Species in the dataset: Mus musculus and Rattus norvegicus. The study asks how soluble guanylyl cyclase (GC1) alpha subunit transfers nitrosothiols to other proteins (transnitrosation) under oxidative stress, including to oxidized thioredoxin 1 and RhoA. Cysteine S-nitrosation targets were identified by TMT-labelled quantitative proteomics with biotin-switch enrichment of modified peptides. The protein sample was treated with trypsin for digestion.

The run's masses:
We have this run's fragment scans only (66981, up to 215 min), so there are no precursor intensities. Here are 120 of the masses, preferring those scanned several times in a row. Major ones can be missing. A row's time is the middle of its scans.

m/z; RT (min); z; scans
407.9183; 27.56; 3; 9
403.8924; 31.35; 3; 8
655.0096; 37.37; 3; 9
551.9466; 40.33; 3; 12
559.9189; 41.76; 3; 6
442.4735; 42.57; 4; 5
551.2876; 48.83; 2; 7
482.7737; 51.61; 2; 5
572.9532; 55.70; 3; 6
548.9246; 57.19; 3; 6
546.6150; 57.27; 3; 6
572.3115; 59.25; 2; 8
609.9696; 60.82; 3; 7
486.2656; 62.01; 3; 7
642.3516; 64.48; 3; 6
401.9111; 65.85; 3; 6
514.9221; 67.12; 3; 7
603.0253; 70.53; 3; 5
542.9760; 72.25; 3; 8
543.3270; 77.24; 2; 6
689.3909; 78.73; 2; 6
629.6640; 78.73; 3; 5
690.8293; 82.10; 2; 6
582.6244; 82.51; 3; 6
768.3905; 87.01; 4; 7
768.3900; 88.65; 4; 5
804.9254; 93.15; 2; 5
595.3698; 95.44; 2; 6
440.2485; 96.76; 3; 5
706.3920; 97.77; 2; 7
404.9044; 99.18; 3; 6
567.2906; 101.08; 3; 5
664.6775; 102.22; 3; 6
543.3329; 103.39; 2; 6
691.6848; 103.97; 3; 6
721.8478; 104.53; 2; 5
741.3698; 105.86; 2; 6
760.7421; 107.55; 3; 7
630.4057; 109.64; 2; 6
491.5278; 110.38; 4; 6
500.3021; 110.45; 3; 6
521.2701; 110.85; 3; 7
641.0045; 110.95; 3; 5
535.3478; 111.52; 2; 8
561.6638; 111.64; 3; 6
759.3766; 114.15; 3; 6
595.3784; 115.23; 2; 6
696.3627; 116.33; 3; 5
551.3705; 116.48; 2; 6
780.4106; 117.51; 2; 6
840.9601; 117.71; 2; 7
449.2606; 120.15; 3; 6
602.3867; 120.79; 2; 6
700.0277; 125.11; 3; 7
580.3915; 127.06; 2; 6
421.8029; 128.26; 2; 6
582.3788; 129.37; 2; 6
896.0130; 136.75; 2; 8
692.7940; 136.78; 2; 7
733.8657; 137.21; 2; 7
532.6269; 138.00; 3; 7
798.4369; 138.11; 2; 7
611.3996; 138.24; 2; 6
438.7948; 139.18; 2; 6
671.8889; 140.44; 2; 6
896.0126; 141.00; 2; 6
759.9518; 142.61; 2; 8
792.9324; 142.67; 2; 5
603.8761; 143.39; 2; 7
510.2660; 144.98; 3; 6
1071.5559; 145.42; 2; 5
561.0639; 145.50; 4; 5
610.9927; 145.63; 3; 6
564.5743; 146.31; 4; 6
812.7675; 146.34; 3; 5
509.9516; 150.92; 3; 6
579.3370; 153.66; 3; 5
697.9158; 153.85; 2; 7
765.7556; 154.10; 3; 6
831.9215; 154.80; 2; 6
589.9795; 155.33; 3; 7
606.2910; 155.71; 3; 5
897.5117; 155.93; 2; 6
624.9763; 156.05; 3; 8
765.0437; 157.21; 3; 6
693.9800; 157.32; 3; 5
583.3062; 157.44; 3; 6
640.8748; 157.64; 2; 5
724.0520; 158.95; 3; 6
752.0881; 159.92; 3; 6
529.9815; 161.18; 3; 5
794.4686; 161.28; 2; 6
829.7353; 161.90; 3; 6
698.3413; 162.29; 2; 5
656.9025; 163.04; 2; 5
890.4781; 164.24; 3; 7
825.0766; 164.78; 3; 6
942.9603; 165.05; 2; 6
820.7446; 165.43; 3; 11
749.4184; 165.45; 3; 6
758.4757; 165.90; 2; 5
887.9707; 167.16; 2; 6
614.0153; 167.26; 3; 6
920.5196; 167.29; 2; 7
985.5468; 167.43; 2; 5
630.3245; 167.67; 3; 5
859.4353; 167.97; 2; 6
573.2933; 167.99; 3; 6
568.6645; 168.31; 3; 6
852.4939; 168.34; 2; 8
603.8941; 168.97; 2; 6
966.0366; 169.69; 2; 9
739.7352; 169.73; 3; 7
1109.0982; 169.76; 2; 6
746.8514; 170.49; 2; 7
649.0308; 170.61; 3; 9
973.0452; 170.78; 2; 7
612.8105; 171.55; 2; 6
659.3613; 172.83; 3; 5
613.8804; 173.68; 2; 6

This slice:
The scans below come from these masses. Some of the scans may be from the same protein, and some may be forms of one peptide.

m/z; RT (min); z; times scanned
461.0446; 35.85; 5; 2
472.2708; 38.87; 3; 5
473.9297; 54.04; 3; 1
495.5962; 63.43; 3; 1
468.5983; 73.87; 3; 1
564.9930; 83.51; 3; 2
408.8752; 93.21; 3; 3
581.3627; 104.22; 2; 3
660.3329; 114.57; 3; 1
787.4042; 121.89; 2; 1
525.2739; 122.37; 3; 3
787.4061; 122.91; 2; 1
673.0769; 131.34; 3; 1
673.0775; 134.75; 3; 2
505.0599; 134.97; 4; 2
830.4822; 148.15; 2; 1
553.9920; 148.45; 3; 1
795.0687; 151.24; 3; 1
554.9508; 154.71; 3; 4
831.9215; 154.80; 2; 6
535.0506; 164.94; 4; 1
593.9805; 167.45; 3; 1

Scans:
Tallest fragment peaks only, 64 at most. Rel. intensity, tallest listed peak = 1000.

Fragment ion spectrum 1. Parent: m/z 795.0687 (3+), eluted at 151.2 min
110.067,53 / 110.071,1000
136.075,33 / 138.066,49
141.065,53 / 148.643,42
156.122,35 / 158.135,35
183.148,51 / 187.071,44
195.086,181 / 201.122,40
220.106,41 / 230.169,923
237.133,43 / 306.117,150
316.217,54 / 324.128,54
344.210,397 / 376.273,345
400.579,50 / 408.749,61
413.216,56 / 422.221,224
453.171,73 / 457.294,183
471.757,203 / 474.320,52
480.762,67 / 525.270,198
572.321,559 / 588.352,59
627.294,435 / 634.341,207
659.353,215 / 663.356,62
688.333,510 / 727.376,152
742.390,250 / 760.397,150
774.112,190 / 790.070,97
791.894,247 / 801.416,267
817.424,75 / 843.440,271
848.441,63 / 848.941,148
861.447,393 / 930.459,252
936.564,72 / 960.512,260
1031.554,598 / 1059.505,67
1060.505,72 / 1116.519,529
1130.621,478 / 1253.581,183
Proposed peptides:
1) (+229.16)-NLDSTTVAVHGEEIYC(+45.99)K(+229.16) | 0.99
Peak assignments:
m/z 110.071: immonium H
m/z 136.075: immonium Y
m/z 187.071: int GE
m/z 195.086: int HG
m/z 201.122: int TV
m/z 230.169: intact tag
m/z 237.133: int VH
m/z 306.117: int HGE-H2O
m/z 316.217: a1
m/z 324.128: int HGE
m/z 344.210: b1
m/z 376.273: y1
m/z 453.171: int HGEE
m/z 457.294: b2
m/z 525.270: y2
m/z 572.321: b3
m/z 627.294: y8^2+
m/z 634.341: b10^2+
m/z 659.353: b4
m/z 688.333: y3
m/z 727.376: b12^2+
m/z 742.390: b5-H2O
m/z 760.397: b5
m/z 791.894: b13^2+
m/z 801.416: y4
m/z 843.440: b6-H2O
m/z 848.441: b14^2+
m/z 861.447: b6
m/z 930.459: y5
m/z 960.512: b7
m/z 1031.554: b8
m/z 1059.505: y6
m/z 1060.505: y6 isotope
m/z 1116.519: y7
m/z 1130.621: b9
m/z 1253.581: y8

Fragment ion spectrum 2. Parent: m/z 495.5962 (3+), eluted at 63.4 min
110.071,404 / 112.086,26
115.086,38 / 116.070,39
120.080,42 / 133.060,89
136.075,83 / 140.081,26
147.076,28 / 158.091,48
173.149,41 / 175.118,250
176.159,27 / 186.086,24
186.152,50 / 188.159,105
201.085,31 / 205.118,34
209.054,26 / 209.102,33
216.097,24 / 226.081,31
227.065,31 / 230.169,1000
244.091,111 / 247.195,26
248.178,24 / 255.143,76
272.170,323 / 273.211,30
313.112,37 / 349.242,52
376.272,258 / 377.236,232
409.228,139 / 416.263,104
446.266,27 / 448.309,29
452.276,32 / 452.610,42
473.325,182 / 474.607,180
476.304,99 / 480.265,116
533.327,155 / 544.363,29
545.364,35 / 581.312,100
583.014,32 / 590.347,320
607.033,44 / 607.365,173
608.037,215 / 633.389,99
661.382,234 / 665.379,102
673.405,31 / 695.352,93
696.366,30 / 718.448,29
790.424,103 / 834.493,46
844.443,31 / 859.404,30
Proposed peptides:
1) (+229.16)-FVGGAENTAHPR | 0.99
Peak assignments:
m/z 110.071: immonium H
m/z 112.086: immonium R-NH3
m/z 120.080: immonium F
m/z 158.091: y1-NH3
m/z 175.118: y1
m/z 186.086: int GGA
m/z 201.085: int AE
m/z 205.118: y3^2+
m/z 209.102: int AH
m/z 216.097: int NT
m/z 226.081: int EN-H2O
m/z 230.169: intact tag
m/z 244.091: int EN
m/z 255.143: y2-NH3
m/z 272.170: y2
m/z 349.242: a1
m/z 377.236: b1
m/z 409.228: y3
m/z 448.309: a2
m/z 476.304: b2
m/z 480.265: y4
m/z 533.327: b3
m/z 581.312: y5
m/z 590.347: b4
m/z 633.389: a5
m/z 661.382: b5
m/z 695.352: y6
m/z 790.424: b6

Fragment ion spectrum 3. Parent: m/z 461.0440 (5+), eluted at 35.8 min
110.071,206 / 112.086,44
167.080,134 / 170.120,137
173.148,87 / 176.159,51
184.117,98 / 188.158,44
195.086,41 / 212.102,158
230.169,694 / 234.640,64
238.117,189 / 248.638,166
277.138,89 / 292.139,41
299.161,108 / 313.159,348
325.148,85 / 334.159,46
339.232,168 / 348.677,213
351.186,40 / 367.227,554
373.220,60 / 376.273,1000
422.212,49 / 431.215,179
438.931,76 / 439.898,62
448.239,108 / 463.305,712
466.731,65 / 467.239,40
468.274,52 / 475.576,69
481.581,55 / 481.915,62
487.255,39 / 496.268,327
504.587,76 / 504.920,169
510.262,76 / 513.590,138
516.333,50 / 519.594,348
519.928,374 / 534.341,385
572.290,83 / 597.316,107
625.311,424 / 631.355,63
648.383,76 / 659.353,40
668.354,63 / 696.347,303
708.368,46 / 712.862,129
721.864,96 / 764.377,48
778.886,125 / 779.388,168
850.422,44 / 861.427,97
Proposed peptides:
1) (+229.16)-HEEAPGHRPTTNPNASK(+229.16) | 0.99
Peak assignments:
m/z 110.071: immonium H
m/z 112.086: immonium R-NH3
m/z 184.117: b1^2+
m/z 195.086: int GH
m/z 212.102: int NP
m/z 230.169: intact tag
m/z 248.638: b2^2+
m/z 292.139: int PGH
m/z 313.159: b3^2+
m/z 339.232: a1
m/z 348.677: b4^2+
m/z 351.186: int GHR
m/z 367.227: b1
m/z 373.220: y5^2+
m/z 376.273: y1
m/z 448.239: int PGHR
m/z 463.305: y2
m/z 468.274: a2
m/z 481.581: b11^3+
m/z 481.915: b11^3+ isotope
m/z 496.268: b2
m/z 516.333: y3-H2O
m/z 519.594: b12^3+
m/z 519.928: b12^3+ isotope
m/z 534.341: y3
m/z 572.290: b8^2+
m/z 597.316: a3
m/z 625.311: b3
m/z 631.355: y4-NH3
m/z 648.383: y4
m/z 668.354: a4
m/z 696.347: b4
m/z 712.862: b11-H2O^2+
m/z 721.864: b11^2+
m/z 778.886: b12^2+
m/z 779.388: b12^2+ isotope
m/z 850.422: b6

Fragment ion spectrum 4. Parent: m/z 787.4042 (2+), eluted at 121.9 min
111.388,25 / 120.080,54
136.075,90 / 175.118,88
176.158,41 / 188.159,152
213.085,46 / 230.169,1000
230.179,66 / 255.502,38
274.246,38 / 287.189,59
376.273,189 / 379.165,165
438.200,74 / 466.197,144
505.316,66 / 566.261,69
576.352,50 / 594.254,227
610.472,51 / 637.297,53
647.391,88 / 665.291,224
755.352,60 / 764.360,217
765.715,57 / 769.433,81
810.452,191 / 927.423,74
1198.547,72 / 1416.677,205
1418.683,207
Proposed peptides:
1) (+229.16)-C(+45.99)SQAVYAAEK(+229.16) | 0.99
Peak assignments:
m/z 136.075: immonium Y
m/z 230.169: intact tag
m/z 376.273: y1
m/z 379.165: b1
m/z 438.200: a2
m/z 466.197: b2
m/z 505.316: y2
m/z 566.261: a3
m/z 576.352: y3
m/z 594.254: b3
m/z 637.297: a4
m/z 647.391: y4
m/z 665.291: b4
m/z 764.360: b5
m/z 810.452: y5
m/z 927.423: b6
m/z 1198.547: b9

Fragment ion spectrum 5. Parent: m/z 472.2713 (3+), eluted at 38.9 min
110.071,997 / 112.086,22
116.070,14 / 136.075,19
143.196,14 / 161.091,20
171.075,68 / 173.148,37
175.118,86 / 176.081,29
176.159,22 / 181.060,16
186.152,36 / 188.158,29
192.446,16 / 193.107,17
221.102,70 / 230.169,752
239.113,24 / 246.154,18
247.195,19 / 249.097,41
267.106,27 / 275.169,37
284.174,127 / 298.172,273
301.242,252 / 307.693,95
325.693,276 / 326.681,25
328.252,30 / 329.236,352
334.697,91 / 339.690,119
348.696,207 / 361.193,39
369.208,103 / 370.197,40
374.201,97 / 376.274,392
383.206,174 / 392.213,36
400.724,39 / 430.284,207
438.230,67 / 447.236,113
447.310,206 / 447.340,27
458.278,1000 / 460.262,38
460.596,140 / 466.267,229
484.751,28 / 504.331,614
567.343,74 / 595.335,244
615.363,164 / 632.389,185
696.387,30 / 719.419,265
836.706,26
Proposed peptides:
1) (+229.16)-VEHTSQGAK(+229.16) | 0.99
Peak assignments:
m/z 110.071: immonium H
m/z 221.102: int HT-H2O
m/z 230.169: intact tag
m/z 239.113: int HT
m/z 249.097: int EH-H2O
m/z 267.106: int EH
m/z 298.172: b3^2+
m/z 301.242: a1
m/z 329.236: b1
m/z 339.690: b4-H2O^2+
m/z 348.696: b4^2+
m/z 376.274: y1
m/z 383.206: b5-H2O^2+
m/z 392.213: b5^2+
m/z 430.284: a2
m/z 447.236: b6-H2O^2+
m/z 447.310: y2
m/z 458.278: b2
m/z 466.267: parent-H2O^3+
m/z 484.751: b7^2+
m/z 504.331: y3
m/z 567.343: a3
m/z 595.335: b3
m/z 615.363: y4-NH3
m/z 632.389: y4
m/z 696.387: b4
m/z 719.419: y5

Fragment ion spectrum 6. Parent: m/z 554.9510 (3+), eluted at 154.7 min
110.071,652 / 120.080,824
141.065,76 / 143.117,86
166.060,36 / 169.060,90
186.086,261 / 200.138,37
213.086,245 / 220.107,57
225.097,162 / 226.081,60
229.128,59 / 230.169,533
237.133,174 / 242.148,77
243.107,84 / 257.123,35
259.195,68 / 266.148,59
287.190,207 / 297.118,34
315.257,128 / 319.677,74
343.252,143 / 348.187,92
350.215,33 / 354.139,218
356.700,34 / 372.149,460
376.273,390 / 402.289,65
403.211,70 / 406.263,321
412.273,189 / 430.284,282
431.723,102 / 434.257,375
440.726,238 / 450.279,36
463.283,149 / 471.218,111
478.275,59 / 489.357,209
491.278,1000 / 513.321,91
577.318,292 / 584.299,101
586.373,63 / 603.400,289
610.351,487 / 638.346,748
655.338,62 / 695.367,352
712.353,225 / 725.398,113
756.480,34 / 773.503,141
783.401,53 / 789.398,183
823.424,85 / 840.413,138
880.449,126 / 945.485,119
Proposed peptides:
1) (+229.16)-GFGFGQGAGALVHSE | 0.99
Peak assignments:
m/z 110.071: immonium H
m/z 120.080: immonium F
m/z 186.086: int GQ
m/z 225.097: int HS
m/z 230.169: intact tag
m/z 237.133: int VH
m/z 242.148: int GAL
m/z 243.107: int GQG
m/z 257.123: int QGA
m/z 259.195: a1
m/z 287.190: b1
m/z 350.215: int LVH
m/z 354.139: y3-H2O
m/z 372.149: y3
m/z 406.263: a2
m/z 434.257: b2
m/z 463.283: a3
m/z 471.218: y4
m/z 491.278: b3
m/z 584.299: y5
m/z 610.351: a4
m/z 638.346: b4
m/z 655.338: y6
m/z 695.367: b5
m/z 712.353: y7
m/z 783.401: y8
m/z 823.424: b6
m/z 840.413: y9
m/z 880.449: b7

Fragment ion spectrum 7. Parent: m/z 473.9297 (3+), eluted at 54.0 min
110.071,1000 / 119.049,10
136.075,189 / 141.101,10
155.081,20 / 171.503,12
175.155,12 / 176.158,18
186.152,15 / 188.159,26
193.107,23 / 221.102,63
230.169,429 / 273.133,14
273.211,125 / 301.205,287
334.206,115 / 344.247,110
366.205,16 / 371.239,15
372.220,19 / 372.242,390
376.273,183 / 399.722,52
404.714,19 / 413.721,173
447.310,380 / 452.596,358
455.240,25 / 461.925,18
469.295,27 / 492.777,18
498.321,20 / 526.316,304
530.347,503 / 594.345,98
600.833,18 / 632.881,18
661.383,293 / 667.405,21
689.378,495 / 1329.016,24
Proposed peptides:
1) (+229.16)-AAPGYHM(+15.99)AK(+229.16) | 0.99
Peak assignments:
m/z 110.071: immonium H
m/z 136.075: immonium Y
m/z 155.081: int PG
m/z 230.169: intact tag
m/z 273.211: a1
m/z 301.205: b1
m/z 334.206: y4-CH4SO^2+
m/z 344.247: a2
m/z 366.205: y4^2+
m/z 372.242: b2
m/z 376.273: y1
m/z 404.714: b6-H2O^2+
m/z 413.721: b6^2+
m/z 447.310: y2
m/z 452.596: parent-CH4SO^3+
m/z 469.295: b3
m/z 498.321: a4
m/z 526.316: b4
m/z 530.347: y3-CH4SO
m/z 594.345: y3
m/z 661.383: a5
m/z 667.405: y4-CH4SO
m/z 689.378: b5

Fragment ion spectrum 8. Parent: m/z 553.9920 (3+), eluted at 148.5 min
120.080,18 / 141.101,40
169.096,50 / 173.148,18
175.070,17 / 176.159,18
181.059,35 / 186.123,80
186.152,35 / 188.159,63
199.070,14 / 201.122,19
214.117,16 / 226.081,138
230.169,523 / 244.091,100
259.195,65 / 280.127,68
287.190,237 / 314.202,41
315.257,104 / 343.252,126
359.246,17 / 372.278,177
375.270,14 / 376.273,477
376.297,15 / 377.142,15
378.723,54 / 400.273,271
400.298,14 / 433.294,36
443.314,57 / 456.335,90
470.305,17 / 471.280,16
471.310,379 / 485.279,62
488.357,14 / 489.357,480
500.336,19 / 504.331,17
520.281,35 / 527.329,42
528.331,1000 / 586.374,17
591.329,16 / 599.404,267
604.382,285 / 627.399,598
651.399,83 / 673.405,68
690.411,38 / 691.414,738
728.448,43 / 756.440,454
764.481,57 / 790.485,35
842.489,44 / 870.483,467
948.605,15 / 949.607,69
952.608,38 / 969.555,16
Proposed peptides:
1) (+229.16)-GLAGVENVSDLK(+229.16) | 0.99
Peak assignments:
m/z 186.123: int NV-CO
m/z 214.117: int NV
m/z 226.081: int EN-H2O
m/z 230.169: intact tag
m/z 244.091: int EN
m/z 259.195: a1
m/z 287.190: b1
m/z 359.246: y1-NH3
m/z 372.278: a2
m/z 376.273: y1
m/z 400.273: b2
m/z 443.314: a3
m/z 471.310: b3
m/z 489.357: y2
m/z 500.336: a4
m/z 528.331: b4
m/z 586.374: y3-H2O
m/z 599.404: a5
m/z 604.382: y3
m/z 627.399: b5
m/z 673.405: y4-H2O
m/z 691.414: y4
m/z 728.448: a6
m/z 756.440: b6
m/z 790.485: y5
m/z 842.489: a7
m/z 870.483: b7
m/z 969.555: b8

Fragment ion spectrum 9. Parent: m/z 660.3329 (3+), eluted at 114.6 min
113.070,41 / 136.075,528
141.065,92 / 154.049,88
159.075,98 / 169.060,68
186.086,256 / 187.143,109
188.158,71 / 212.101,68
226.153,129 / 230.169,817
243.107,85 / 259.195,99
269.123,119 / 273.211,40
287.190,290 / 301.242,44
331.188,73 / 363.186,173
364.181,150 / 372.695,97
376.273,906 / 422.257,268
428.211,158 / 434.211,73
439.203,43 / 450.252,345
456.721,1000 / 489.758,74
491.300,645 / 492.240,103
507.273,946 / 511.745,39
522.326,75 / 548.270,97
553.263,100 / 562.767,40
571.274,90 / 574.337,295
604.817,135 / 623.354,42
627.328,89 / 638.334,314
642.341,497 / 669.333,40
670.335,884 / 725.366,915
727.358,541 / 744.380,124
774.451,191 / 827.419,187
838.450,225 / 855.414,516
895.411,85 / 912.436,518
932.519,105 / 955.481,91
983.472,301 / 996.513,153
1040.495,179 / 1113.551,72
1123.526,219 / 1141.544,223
Proposed peptides:
1) (+229.16)-GYGYGQGAGTLSM(+15.99)DK(+229.16) | 0.99
Peak assignments:
m/z 136.075: immonium Y
m/z 141.065: int GT-H2O
m/z 159.075: int GT
m/z 186.086: int GQ
m/z 230.169: intact tag
m/z 243.107: int GQG
m/z 259.195: a1
m/z 287.190: b1
m/z 331.188: y4-CH4SO^2+
m/z 363.186: y4^2+
m/z 376.273: y1
m/z 422.257: a2
m/z 450.252: b2
m/z 489.758: y7-H2O^2+
m/z 491.300: y2
m/z 507.273: b3
m/z 574.337: y3-CH4SO
m/z 638.334: y3
m/z 642.341: a4
m/z 670.335: b4
m/z 725.366: y4
m/z 727.358: b5
m/z 774.451: y5-CH4SO
m/z 827.419: a6
m/z 838.450: y5
m/z 855.414: b6
m/z 895.411: b7-NH3
m/z 912.436: b7
m/z 932.519: y7-CH4SO
m/z 955.481: a8
m/z 983.472: b8
m/z 996.513: y7
m/z 1040.495: b9
m/z 1113.551: a10
m/z 1123.526: b10-H2O
m/z 1141.544: b10

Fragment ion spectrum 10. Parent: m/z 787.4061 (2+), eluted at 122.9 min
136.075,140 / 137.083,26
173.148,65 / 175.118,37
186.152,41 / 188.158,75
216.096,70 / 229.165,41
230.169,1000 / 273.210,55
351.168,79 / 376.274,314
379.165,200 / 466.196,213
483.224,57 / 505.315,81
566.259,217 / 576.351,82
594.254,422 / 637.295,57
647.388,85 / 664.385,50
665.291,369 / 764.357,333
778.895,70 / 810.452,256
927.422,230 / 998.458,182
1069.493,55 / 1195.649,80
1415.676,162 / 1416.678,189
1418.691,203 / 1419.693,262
The same precursor as scan 4. Recurring here: scan 4's b4, b5, b6, y1, y2, y3, y4 and y5.
Proposed peptides:
1) (+229.16)-C(+45.99)SQAVYAAEK(+229.16) | 0.99
Peak assignments:
m/z 136.075: immonium Y
m/z 216.096: int SQ
m/z 230.169: intact tag
m/z 351.168: a1
m/z 376.274: y1
m/z 379.165: b1
m/z 466.196: b2
m/z 505.315: y2
m/z 566.259: a3
m/z 576.351: y3
m/z 594.254: b3
m/z 637.295: a4
m/z 647.388: y4
m/z 665.291: b4
m/z 764.357: b5
m/z 778.895: parent-NH3^2+
m/z 810.452: y5
m/z 927.422: b6
m/z 998.458: b7
m/z 1069.493: b8
m/z 1195.649: y9

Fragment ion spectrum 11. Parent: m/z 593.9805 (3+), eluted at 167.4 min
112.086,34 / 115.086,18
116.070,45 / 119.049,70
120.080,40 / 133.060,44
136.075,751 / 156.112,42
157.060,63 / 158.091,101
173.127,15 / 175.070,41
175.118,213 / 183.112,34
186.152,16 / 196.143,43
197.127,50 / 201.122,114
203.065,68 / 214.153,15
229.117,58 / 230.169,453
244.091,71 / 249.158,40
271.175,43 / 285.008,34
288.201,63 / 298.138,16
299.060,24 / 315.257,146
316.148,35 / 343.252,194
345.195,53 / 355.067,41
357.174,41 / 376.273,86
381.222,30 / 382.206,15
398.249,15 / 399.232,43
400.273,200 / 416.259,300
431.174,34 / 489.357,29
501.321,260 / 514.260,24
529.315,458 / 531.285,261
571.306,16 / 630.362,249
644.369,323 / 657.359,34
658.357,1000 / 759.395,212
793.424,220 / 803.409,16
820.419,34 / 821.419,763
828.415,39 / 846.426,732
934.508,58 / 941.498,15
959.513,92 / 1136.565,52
Proposed peptides:
1) (+229.16)-IGEEYISDLDQLR | 0.99
Peak assignments:
m/z 112.086: immonium R-NH3
m/z 136.075: immonium Y
m/z 158.091: y1-NH3
m/z 173.127: int IS-CO
m/z 175.070: int SD-CO
m/z 175.118: y1
m/z 183.112: int IS-H2O
m/z 201.122: int IS
m/z 203.065: int SD
m/z 229.117: int DL
m/z 230.169: intact tag
m/z 244.091: int DQ
m/z 271.175: y2-NH3
m/z 288.201: y2
m/z 298.138: int ISD-H2O
m/z 315.257: a1
m/z 316.148: int ISD
m/z 343.252: b1
m/z 357.174: int LDQ
m/z 398.249: y3-H2O
m/z 399.232: y3-NH3
m/z 400.273: b2
m/z 416.259: y3
m/z 431.174: int SDLD
m/z 501.321: a3
m/z 514.260: y4-NH3
m/z 529.315: b3
m/z 531.285: y4
m/z 630.362: a4
m/z 644.369: y5
m/z 658.357: b4
m/z 759.395: y6
m/z 793.424: a5
m/z 803.409: b5-H2O
m/z 821.419: b5
m/z 828.415: y7-H2O
m/z 846.426: y7
m/z 934.508: b6
m/z 941.498: y8-H2O
m/z 959.513: y8
m/z 1136.565: b8

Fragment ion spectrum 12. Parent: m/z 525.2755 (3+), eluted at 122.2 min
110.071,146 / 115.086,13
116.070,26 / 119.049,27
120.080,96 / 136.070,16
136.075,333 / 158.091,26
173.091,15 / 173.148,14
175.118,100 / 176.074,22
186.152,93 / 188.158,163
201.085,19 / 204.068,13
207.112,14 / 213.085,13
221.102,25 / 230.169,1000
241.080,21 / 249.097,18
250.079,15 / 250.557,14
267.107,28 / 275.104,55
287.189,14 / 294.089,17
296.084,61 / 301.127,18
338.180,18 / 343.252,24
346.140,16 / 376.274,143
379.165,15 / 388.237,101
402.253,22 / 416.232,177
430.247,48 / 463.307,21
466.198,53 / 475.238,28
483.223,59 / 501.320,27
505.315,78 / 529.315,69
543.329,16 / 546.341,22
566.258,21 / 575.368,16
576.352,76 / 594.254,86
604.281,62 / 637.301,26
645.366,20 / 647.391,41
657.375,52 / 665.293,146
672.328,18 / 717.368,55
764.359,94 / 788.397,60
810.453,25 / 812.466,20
Same neutral mass as scan 10, at another charge. Shared peaks include scan 10's b3, b4, b5, y1, y2, y3, y4 and y5.
Proposed peptides:
1) (+229.16)-C(+45.99)SQAVYAAEK(+229.16) | 0.99
Peak assignments:
m/z 136.075: immonium Y
m/z 230.169: intact tag
m/z 376.274: y1
m/z 379.165: b1
m/z 466.198: b2
m/z 505.315: y2
m/z 566.258: a3
m/z 576.352: y3
m/z 594.254: b3
m/z 637.301: a4
m/z 647.391: y4
m/z 665.293: b4
m/z 764.359: b5
m/z 810.453: y5

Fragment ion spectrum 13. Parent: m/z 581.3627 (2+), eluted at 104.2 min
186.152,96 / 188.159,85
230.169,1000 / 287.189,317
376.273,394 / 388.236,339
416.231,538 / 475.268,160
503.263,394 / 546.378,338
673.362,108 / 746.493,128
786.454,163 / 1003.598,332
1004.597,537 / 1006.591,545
Proposed peptides:
1) (+229.16)-GESLGIK(+229.16) | 0.90
Peak assignments:
m/z 230.169: intact tag
m/z 287.189: b1
m/z 376.273: y1
m/z 388.236: a2
m/z 416.231: b2
m/z 475.268: a3
m/z 503.263: b3
m/z 546.378: y3
m/z 673.362: b5
m/z 746.493: y5
m/z 786.454: b6

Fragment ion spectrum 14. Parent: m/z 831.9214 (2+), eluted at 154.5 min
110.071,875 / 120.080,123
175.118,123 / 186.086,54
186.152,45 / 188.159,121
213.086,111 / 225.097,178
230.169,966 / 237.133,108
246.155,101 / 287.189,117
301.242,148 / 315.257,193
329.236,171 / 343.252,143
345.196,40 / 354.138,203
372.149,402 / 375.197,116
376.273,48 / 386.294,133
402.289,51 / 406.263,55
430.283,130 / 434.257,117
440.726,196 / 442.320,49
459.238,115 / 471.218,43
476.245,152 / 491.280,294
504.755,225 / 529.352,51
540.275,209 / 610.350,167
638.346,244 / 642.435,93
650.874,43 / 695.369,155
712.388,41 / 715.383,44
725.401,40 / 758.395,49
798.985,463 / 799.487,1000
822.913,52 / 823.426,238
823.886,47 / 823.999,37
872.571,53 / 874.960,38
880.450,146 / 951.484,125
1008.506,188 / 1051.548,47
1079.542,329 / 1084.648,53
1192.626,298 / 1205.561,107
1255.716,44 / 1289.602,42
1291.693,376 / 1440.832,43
The same neutral mass as scan 6, at another charge and at about the same time. Recurring here: scan 6's b2, b3, b4, b5, b6, b7, y3 and y4.
Proposed peptides:
1) (+229.16)-GFGFGQGAGALVHSE | 0.99
Peak assignments:
m/z 110.071: immonium H
m/z 120.080: immonium F
m/z 186.086: int GQ
m/z 225.097: int HS
m/z 230.169: intact tag
m/z 237.133: int VH
m/z 287.189: b1
m/z 354.138: y3-H2O
m/z 372.149: y3
m/z 406.263: a2
m/z 434.257: b2
m/z 471.218: y4
m/z 491.280: b3
m/z 610.350: a4
m/z 638.346: b4
m/z 695.369: b5
m/z 758.395: b14^2+
m/z 822.913: parent-H2O^2+
m/z 823.426: b6
m/z 880.450: b7
m/z 951.484: b8
m/z 1008.506: b9
m/z 1051.548: a10
m/z 1079.542: b10
m/z 1192.626: b11
m/z 1291.693: b12

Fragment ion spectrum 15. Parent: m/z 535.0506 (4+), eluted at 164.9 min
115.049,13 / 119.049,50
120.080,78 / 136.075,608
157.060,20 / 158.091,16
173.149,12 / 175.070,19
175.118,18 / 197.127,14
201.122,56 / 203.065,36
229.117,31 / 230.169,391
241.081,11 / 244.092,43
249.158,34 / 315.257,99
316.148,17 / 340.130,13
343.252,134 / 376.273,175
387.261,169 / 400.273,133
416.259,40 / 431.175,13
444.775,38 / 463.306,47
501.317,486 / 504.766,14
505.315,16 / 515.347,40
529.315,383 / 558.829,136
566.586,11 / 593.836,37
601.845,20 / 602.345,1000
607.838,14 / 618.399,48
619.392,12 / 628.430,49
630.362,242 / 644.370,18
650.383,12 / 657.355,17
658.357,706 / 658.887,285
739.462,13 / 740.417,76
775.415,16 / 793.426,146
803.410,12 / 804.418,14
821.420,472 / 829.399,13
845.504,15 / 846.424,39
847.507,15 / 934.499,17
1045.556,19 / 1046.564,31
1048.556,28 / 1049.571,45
Against scan 11, this peptide measures about 357.25 Da heavier. Shared peaks include that scan's b1, b2, b3, b4, b5 and b6.
Proposed peptides:
1) (+229.16)-IGEEYISDLDQLRK(+229.16) | 0.99
Peak assignments:
m/z 136.075: immonium Y
m/z 175.070: int SD-CO
m/z 201.122: int IS
m/z 203.065: int SD
m/z 229.117: int DL
m/z 230.169: intact tag
m/z 244.092: int DQ
m/z 315.257: a1
m/z 316.148: int ISD
m/z 343.252: b1
m/z 376.273: y1
m/z 387.261: y4^2+
m/z 400.273: b2
m/z 431.175: int SDLD
m/z 444.775: y5^2+
m/z 501.317: y6^2+
m/z 515.347: y2-NH3
m/z 529.315: b3
m/z 558.829: y7^2+
m/z 593.836: y8-NH3^2+
m/z 602.345: y8^2+
m/z 628.430: y3-NH3
m/z 630.362: a4
m/z 658.357: b4
m/z 658.887: y9^2+
m/z 740.417: y10^2+
m/z 793.426: a5
m/z 803.410: b5-H2O
m/z 821.420: b5
m/z 934.499: b6

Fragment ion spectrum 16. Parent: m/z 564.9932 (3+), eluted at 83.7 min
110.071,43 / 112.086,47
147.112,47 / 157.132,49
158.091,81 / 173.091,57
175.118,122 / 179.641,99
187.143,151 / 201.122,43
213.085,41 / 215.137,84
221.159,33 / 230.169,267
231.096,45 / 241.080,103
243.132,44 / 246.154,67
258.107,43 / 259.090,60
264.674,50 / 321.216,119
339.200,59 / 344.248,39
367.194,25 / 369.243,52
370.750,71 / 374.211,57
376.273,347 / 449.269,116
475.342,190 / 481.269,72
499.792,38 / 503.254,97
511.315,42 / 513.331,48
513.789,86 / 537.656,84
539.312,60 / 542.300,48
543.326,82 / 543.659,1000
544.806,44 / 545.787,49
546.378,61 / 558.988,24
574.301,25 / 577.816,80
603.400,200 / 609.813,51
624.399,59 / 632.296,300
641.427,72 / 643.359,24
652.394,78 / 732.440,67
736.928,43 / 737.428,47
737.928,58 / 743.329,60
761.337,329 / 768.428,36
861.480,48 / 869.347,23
Proposed peptides:
1) (+229.16)-RM(+15.99)SLVEEGAVK(+229.16) | 0.99
Peak assignments:
m/z 112.086: immonium R-NH3
m/z 230.169: intact tag
m/z 376.273: y1
m/z 475.342: y2
m/z 481.269: b6^2+
m/z 543.659: parent-CH4SO^3+
m/z 545.787: b7^2+
m/z 546.378: y3
m/z 558.988: parent-H2O^3+
m/z 574.301: b8^2+
m/z 603.400: y4
m/z 609.813: b9^2+
m/z 732.440: y5
m/z 861.480: y6

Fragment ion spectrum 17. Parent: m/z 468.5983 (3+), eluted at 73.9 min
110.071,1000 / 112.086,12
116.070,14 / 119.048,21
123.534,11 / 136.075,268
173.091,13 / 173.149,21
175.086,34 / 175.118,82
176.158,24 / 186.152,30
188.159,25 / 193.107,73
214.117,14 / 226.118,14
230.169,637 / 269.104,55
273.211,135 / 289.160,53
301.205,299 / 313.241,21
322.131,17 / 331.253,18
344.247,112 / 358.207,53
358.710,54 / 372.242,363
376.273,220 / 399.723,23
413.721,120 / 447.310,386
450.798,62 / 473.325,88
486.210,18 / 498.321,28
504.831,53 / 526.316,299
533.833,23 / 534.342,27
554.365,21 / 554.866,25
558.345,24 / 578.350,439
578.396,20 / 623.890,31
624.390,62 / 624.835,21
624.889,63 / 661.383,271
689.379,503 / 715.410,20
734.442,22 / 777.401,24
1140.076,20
Compared with scan 7, the neutral mass is about 15.99 Da lighter. Recurring here: that scan's b1, b2, b4, b5, b6^2+, y1 and y2. Shifted by that mass, divided by the ion's charge: that scan's y3 to 578.350, y4^2+ to 358.207.
Proposed peptides:
1) (+229.16)-AAPGYHMAK(+229.16) | 0.99
Peak assignments:
m/z 110.071: immonium H
m/z 136.075: immonium Y
m/z 226.118: int APG
m/z 230.169: intact tag
m/z 269.104: int HM
m/z 273.211: a1
m/z 301.205: b1
m/z 344.247: a2
m/z 358.207: y4^2+
m/z 372.242: b2
m/z 376.273: y1
m/z 413.721: b6^2+
m/z 447.310: y2
m/z 498.321: a4
m/z 526.316: b4
m/z 578.350: y3
m/z 661.383: a5
m/z 689.379: b5
m/z 715.410: y4

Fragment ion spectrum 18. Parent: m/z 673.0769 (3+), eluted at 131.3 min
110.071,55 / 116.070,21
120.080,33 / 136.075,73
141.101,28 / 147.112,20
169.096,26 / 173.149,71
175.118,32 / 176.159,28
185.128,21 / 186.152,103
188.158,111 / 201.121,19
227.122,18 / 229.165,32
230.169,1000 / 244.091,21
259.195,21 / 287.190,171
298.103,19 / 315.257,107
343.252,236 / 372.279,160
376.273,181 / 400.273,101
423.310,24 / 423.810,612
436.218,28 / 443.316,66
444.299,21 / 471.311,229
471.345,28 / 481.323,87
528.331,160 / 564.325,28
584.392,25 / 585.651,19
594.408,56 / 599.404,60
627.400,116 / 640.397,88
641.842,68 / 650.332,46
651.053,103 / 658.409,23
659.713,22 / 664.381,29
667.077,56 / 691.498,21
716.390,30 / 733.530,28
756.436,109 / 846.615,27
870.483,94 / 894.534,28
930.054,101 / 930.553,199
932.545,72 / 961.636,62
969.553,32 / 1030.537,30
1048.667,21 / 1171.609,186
Against scan 8, this peptide measures about 357.25 Da heavier. Shared peaks include scan 8's b2, b3, b4, b5, b6, b7, b8 and y1. Moved by the same mass: that scan's y2 to 846.615 (y3 here), y3 to 961.636 (y4 here), y4 to 1048.667 (y5 here).
Proposed peptides:
1) (+229.16)-GLAGVENVSDLK(+229.16)K(+229.16) | 0.99
Peak assignments:
m/z 185.128: int LA
m/z 230.169: intact tag
m/z 244.091: int EN
m/z 259.195: a1
m/z 287.190: b1
m/z 372.279: a2
m/z 376.273: y1
m/z 400.273: b2
m/z 423.810: y3^2+
m/z 443.316: a3
m/z 471.311: b3
m/z 471.345: int LK(+229.16)
m/z 481.323: y4^2+
m/z 528.331: b4
m/z 599.404: a5
m/z 627.400: b5
m/z 667.077: parent-H2O^3+
m/z 733.530: y2
m/z 756.436: b6
m/z 846.615: y3
m/z 870.483: b7
m/z 961.636: y4
m/z 969.553: b8
m/z 1048.667: y5
m/z 1171.609: b10

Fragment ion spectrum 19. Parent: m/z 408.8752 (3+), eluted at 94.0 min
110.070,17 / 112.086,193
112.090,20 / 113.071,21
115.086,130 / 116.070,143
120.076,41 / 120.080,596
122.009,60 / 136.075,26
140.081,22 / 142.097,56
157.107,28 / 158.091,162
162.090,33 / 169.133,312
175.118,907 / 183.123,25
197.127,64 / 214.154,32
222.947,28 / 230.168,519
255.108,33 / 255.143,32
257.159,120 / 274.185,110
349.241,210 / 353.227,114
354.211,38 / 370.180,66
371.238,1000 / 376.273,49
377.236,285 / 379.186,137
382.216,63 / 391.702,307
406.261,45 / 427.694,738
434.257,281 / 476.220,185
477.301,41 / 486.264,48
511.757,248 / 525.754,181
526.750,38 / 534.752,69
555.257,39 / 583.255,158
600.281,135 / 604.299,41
Proposed peptides:
1) (+229.16)-FGC(+45.99)RDPVR | 0.99
Peak assignments:
m/z 112.086: immonium R-NH3
m/z 120.080: immonium F
m/z 157.107: y1-H2O
m/z 158.091: y1-NH3
m/z 169.133: int PV-CO
m/z 175.118: y1
m/z 197.127: int PV
m/z 230.168: intact tag
m/z 257.159: y2-NH3
m/z 274.185: y2
m/z 349.241: a1
m/z 353.227: y3-H2O
m/z 354.211: y3-NH3
m/z 370.180: b4^2+
m/z 371.238: y3
m/z 377.236: b1
m/z 406.261: a2
m/z 427.694: b5^2+
m/z 434.257: b2
m/z 476.220: b6^2+
m/z 486.264: y4
m/z 525.754: b7^2+
m/z 555.257: a3
m/z 583.255: b3

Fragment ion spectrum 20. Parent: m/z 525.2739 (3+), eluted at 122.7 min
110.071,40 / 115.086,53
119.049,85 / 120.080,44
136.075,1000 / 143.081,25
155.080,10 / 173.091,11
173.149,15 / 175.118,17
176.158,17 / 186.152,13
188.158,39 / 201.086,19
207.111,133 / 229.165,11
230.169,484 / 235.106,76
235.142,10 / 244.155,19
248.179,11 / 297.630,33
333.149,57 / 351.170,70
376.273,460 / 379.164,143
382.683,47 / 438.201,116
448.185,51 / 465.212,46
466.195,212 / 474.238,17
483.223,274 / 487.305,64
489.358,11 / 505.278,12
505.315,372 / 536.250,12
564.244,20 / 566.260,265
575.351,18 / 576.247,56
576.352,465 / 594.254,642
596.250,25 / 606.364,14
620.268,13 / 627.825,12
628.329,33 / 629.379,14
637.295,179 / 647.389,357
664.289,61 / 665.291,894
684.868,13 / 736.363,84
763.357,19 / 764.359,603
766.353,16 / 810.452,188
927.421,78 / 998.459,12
Same neutral mass as scan 10, at another charge and at about the same time. Recurring here: scan 10's b5, b6, b7, y1, y2, y3, y4 and y5.
Proposed peptides:
1) (+229.16)-C(+45.99)SQAVYAAEK(+229.16) | 0.99
Peak assignments:
m/z 115.086: int AA-CO
m/z 136.075: immonium Y
m/z 143.081: int AA
m/z 173.091: int AE-CO
m/z 201.086: int AE
m/z 207.111: int YA-CO
m/z 230.169: intact tag
m/z 235.106: int YA
m/z 244.155: y2-H2O^2+
m/z 351.170: a1
m/z 376.273: y1
m/z 379.164: b1
m/z 438.201: a2
m/z 448.185: b2-H2O
m/z 466.195: b2
m/z 487.305: y2-H2O
m/z 505.315: y2
m/z 566.260: a3
m/z 576.247: b3-H2O
m/z 576.352: y3
m/z 594.254: b3
m/z 629.379: y4-H2O
m/z 637.295: a4
m/z 647.389: y4
m/z 665.291: b4
m/z 736.363: a5
m/z 764.359: b5
m/z 810.452: y5
m/z 927.421: b6
m/z 998.459: b7

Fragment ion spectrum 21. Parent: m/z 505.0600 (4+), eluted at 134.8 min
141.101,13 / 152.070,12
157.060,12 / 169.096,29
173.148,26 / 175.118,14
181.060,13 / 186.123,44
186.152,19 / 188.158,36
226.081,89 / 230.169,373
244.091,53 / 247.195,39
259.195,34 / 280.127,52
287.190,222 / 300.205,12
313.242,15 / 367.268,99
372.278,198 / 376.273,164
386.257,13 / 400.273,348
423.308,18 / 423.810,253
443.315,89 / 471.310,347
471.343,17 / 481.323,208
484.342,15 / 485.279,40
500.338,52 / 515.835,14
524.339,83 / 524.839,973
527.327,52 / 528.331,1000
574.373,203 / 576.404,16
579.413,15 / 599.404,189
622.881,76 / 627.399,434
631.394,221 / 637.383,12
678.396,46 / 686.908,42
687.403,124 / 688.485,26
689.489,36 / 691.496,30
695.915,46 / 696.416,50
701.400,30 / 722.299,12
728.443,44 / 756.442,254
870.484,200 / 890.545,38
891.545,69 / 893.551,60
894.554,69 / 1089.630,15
Same neutral mass as scan 18, in a different charge state, but 3 min later. Recurring here: that scan's b3, b4, b5, b6, b7, y1, y3^2+ and y4^2+.
Proposed peptides:
1) (+229.16)-GLAGVENVSDLK(+229.16)K(+229.16) | 0.99
Peak assignments:
m/z 226.081: int EN-H2O
m/z 230.169: intact tag
m/z 244.091: int EN
m/z 259.195: a1
m/z 287.190: b1
m/z 367.268: y2^2+
m/z 372.278: a2
m/z 376.273: y1
m/z 400.273: b2
m/z 423.810: y3^2+
m/z 443.315: a3
m/z 471.310: b3
m/z 471.343: int LK(+229.16)
m/z 481.323: y4^2+
m/z 500.338: a4
m/z 515.835: y5-H2O^2+
m/z 524.839: y5^2+
m/z 528.331: b4
m/z 574.373: y6^2+
m/z 599.404: a5
m/z 622.881: y7-NH3^2+
m/z 627.399: b5
m/z 631.394: y7^2+
m/z 686.908: y8-H2O^2+
m/z 687.403: y8-NH3^2+
m/z 695.915: y8^2+
m/z 696.416: y8^2+ isotope
m/z 728.443: a6
m/z 756.442: b6
m/z 870.484: b7

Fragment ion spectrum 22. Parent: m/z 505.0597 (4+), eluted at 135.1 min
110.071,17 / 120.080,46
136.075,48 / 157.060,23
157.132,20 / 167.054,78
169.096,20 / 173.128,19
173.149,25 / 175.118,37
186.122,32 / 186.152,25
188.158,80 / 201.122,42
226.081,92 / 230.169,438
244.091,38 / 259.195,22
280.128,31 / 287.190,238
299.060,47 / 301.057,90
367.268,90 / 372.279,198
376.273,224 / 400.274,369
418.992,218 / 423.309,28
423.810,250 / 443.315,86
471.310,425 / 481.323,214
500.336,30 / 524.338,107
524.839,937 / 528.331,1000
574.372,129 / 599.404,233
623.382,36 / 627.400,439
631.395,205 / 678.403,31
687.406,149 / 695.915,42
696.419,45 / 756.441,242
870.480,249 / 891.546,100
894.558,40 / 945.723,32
The same neutral mass as scan 18, at another charge, but 4 min later. Shared peaks include scan 18's b3, b4, b5, b6, b7, y1, y3^2+ and y4^2+.
Proposed peptides:
1) (+229.16)-GLAGVENVSDLK(+229.16)K(+229.16) | 0.99
Peak assignments:
m/z 226.081: int EN-H2O
m/z 230.169: intact tag
m/z 244.091: int EN
m/z 259.195: a1
m/z 287.190: b1
m/z 367.268: y2^2+
m/z 372.279: a2
m/z 376.273: y1
m/z 400.274: b2
m/z 423.810: y3^2+
m/z 443.315: a3
m/z 471.310: b3
m/z 481.323: y4^2+
m/z 500.336: a4
m/z 524.839: y5^2+
m/z 528.331: b4
m/z 574.372: y6^2+
m/z 599.404: a5
m/z 627.400: b5
m/z 631.395: y7^2+
m/z 687.406: y8-NH3^2+
m/z 695.915: y8^2+
m/z 696.419: y8^2+ isotope
m/z 756.441: b6
m/z 870.480: b7

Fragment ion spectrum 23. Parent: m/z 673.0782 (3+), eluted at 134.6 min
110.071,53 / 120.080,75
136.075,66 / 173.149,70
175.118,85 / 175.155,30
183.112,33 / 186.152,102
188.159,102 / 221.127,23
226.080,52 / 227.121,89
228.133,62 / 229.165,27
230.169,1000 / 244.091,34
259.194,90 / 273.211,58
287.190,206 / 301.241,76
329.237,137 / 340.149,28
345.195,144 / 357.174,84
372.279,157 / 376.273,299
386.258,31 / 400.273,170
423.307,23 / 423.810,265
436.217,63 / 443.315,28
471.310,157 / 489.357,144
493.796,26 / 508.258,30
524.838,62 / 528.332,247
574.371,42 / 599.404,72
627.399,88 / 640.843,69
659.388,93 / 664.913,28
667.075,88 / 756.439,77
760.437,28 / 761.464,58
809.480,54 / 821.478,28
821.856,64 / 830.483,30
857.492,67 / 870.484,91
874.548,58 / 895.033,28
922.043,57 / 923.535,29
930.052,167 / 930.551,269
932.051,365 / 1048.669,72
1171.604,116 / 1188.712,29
Same neutral mass as scan 21, in a different charge state and at about the same time. Recurring here: that scan's b4, b5, b6, b7, y1, y3^2+, y5^2+ and y6^2+.
Proposed peptides:
1) (+229.16)-GLAGVENVSDLK(+229.16)K(+229.16) | 0.98
Peak assignments:
m/z 228.133: int AGV
m/z 230.169: intact tag
m/z 259.194: a1
m/z 287.190: b1
m/z 357.174: int AGVE
m/z 372.279: a2
m/z 376.273: y1
m/z 400.273: b2
m/z 423.810: y3^2+
m/z 443.315: a3
m/z 471.310: b3
m/z 524.838: y5^2+
m/z 528.332: b4
m/z 574.371: y6^2+
m/z 599.404: a5
m/z 627.399: b5
m/z 667.075: parent-H2O^3+
m/z 756.439: b6
m/z 809.480: y11^2+
m/z 821.478: b12^2+
m/z 870.484: b7
m/z 1048.669: y5
m/z 1171.604: b10

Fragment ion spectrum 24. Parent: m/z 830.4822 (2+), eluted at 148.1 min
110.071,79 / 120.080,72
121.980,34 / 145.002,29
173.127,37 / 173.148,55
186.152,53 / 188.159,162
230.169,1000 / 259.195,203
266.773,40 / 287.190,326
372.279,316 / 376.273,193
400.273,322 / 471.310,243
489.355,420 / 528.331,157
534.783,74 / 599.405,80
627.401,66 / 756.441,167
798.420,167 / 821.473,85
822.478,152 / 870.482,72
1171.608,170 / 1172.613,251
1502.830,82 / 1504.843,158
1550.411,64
The same neutral mass as scan 8, at another charge and at about the same time. The peaks in common include that scan's b2, b3, b4, b5, b6, b7, y1 and y2.
Proposed peptides:
1) (+229.16)-GLAGVENVSDLK(+229.16) | 0.99
Peak assignments:
m/z 230.169: intact tag
m/z 259.195: a1
m/z 287.190: b1
m/z 372.279: a2
m/z 376.273: y1
m/z 400.273: b2
m/z 471.310: b3
m/z 489.355: y2
m/z 528.331: b4
m/z 599.405: a5
m/z 627.401: b5
m/z 756.441: b6
m/z 821.473: parent-H2O^2+
m/z 870.482: b7
m/z 1171.608: b10

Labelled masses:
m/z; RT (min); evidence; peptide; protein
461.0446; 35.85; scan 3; (+229.16)-HEEAPGHRPTTNPNASK(+229.16); Csrp1
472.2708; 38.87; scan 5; (+229.16)-VEHTSQGAK(+229.16); Pygm
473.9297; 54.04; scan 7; (+229.16)-AAPGYHM(+15.99)AK(+229.16); Pygm (or a close relative)
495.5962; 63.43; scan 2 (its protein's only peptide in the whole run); (+229.16)-FVGGAENTAHPR; Igfbp5 (rests on one peptide)
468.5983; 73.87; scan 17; (+229.16)-AAPGYHMAK(+229.16); Pygm (or a close relative)
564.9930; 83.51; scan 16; (+229.16)-RM(+15.99)SLVEEGAVK(+229.16); Pygm
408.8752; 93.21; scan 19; (+229.16)-FGC(+45.99)RDPVR; Pygm (or a close relative)
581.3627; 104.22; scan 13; (+229.16)-GESLGIK(+229.16); Csrp1
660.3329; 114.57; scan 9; (+229.16)-GYGYGQGAGTLSM(+15.99)DK(+229.16); Csrp1
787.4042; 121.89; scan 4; (+229.16)-C(+45.99)SQAVYAAEK(+229.16); Csrp1
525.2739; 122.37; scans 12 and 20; (+229.16)-C(+45.99)SQAVYAAEK(+229.16); Csrp1
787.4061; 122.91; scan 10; (+229.16)-C(+45.99)SQAVYAAEK(+229.16); Csrp1
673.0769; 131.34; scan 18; (+229.16)-GLAGVENVSDLK(+229.16)K(+229.16); Pygm
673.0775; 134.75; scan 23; (+229.16)-GLAGVENVSDLK(+229.16)K(+229.16); Pygm
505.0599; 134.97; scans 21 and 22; (+229.16)-GLAGVENVSDLK(+229.16)K(+229.16); Pygm
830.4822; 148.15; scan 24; (+229.16)-GLAGVENVSDLK(+229.16); Pygm
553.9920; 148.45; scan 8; (+229.16)-GLAGVENVSDLK(+229.16); Pygm
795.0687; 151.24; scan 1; (+229.16)-NLDSTTVAVHGEEIYC(+45.99)K(+229.16); Csrp1
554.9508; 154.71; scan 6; (+229.16)-GFGFGQGAGALVHSE; Csrp1
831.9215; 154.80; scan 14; (+229.16)-GFGFGQGAGALVHSE; Csrp1
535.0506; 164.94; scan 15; (+229.16)-IGEEYISDLDQLRK(+229.16); Pygm
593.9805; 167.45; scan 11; (+229.16)-IGEEYISDLDQLR; Pygm

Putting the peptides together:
- Scans 1, 3, 4, 6, 9, 10, 12, 13, 14 and 20: 6 peptides of Cysteine and glycine-rich protein 1 (Csrp1, P47875, Rattus norvegicus). These scans cover residues 43-59, 70-108, 122-131 and 179-193 of its 193 residues.
- Scans 5, 7, 8, 11, 15, 16, 17, 18, 19, 21, 22, 23 and 24: 8 peptides of Glycogen phosphorylase, muscle form (Pygm, P09812, Rattus norvegicus). These scans cover residues 18-30, 207-215, 317-324, 428-438, 508-521 and 610-618 of its 842 residues. 2 of the peptides could also come from a close relative.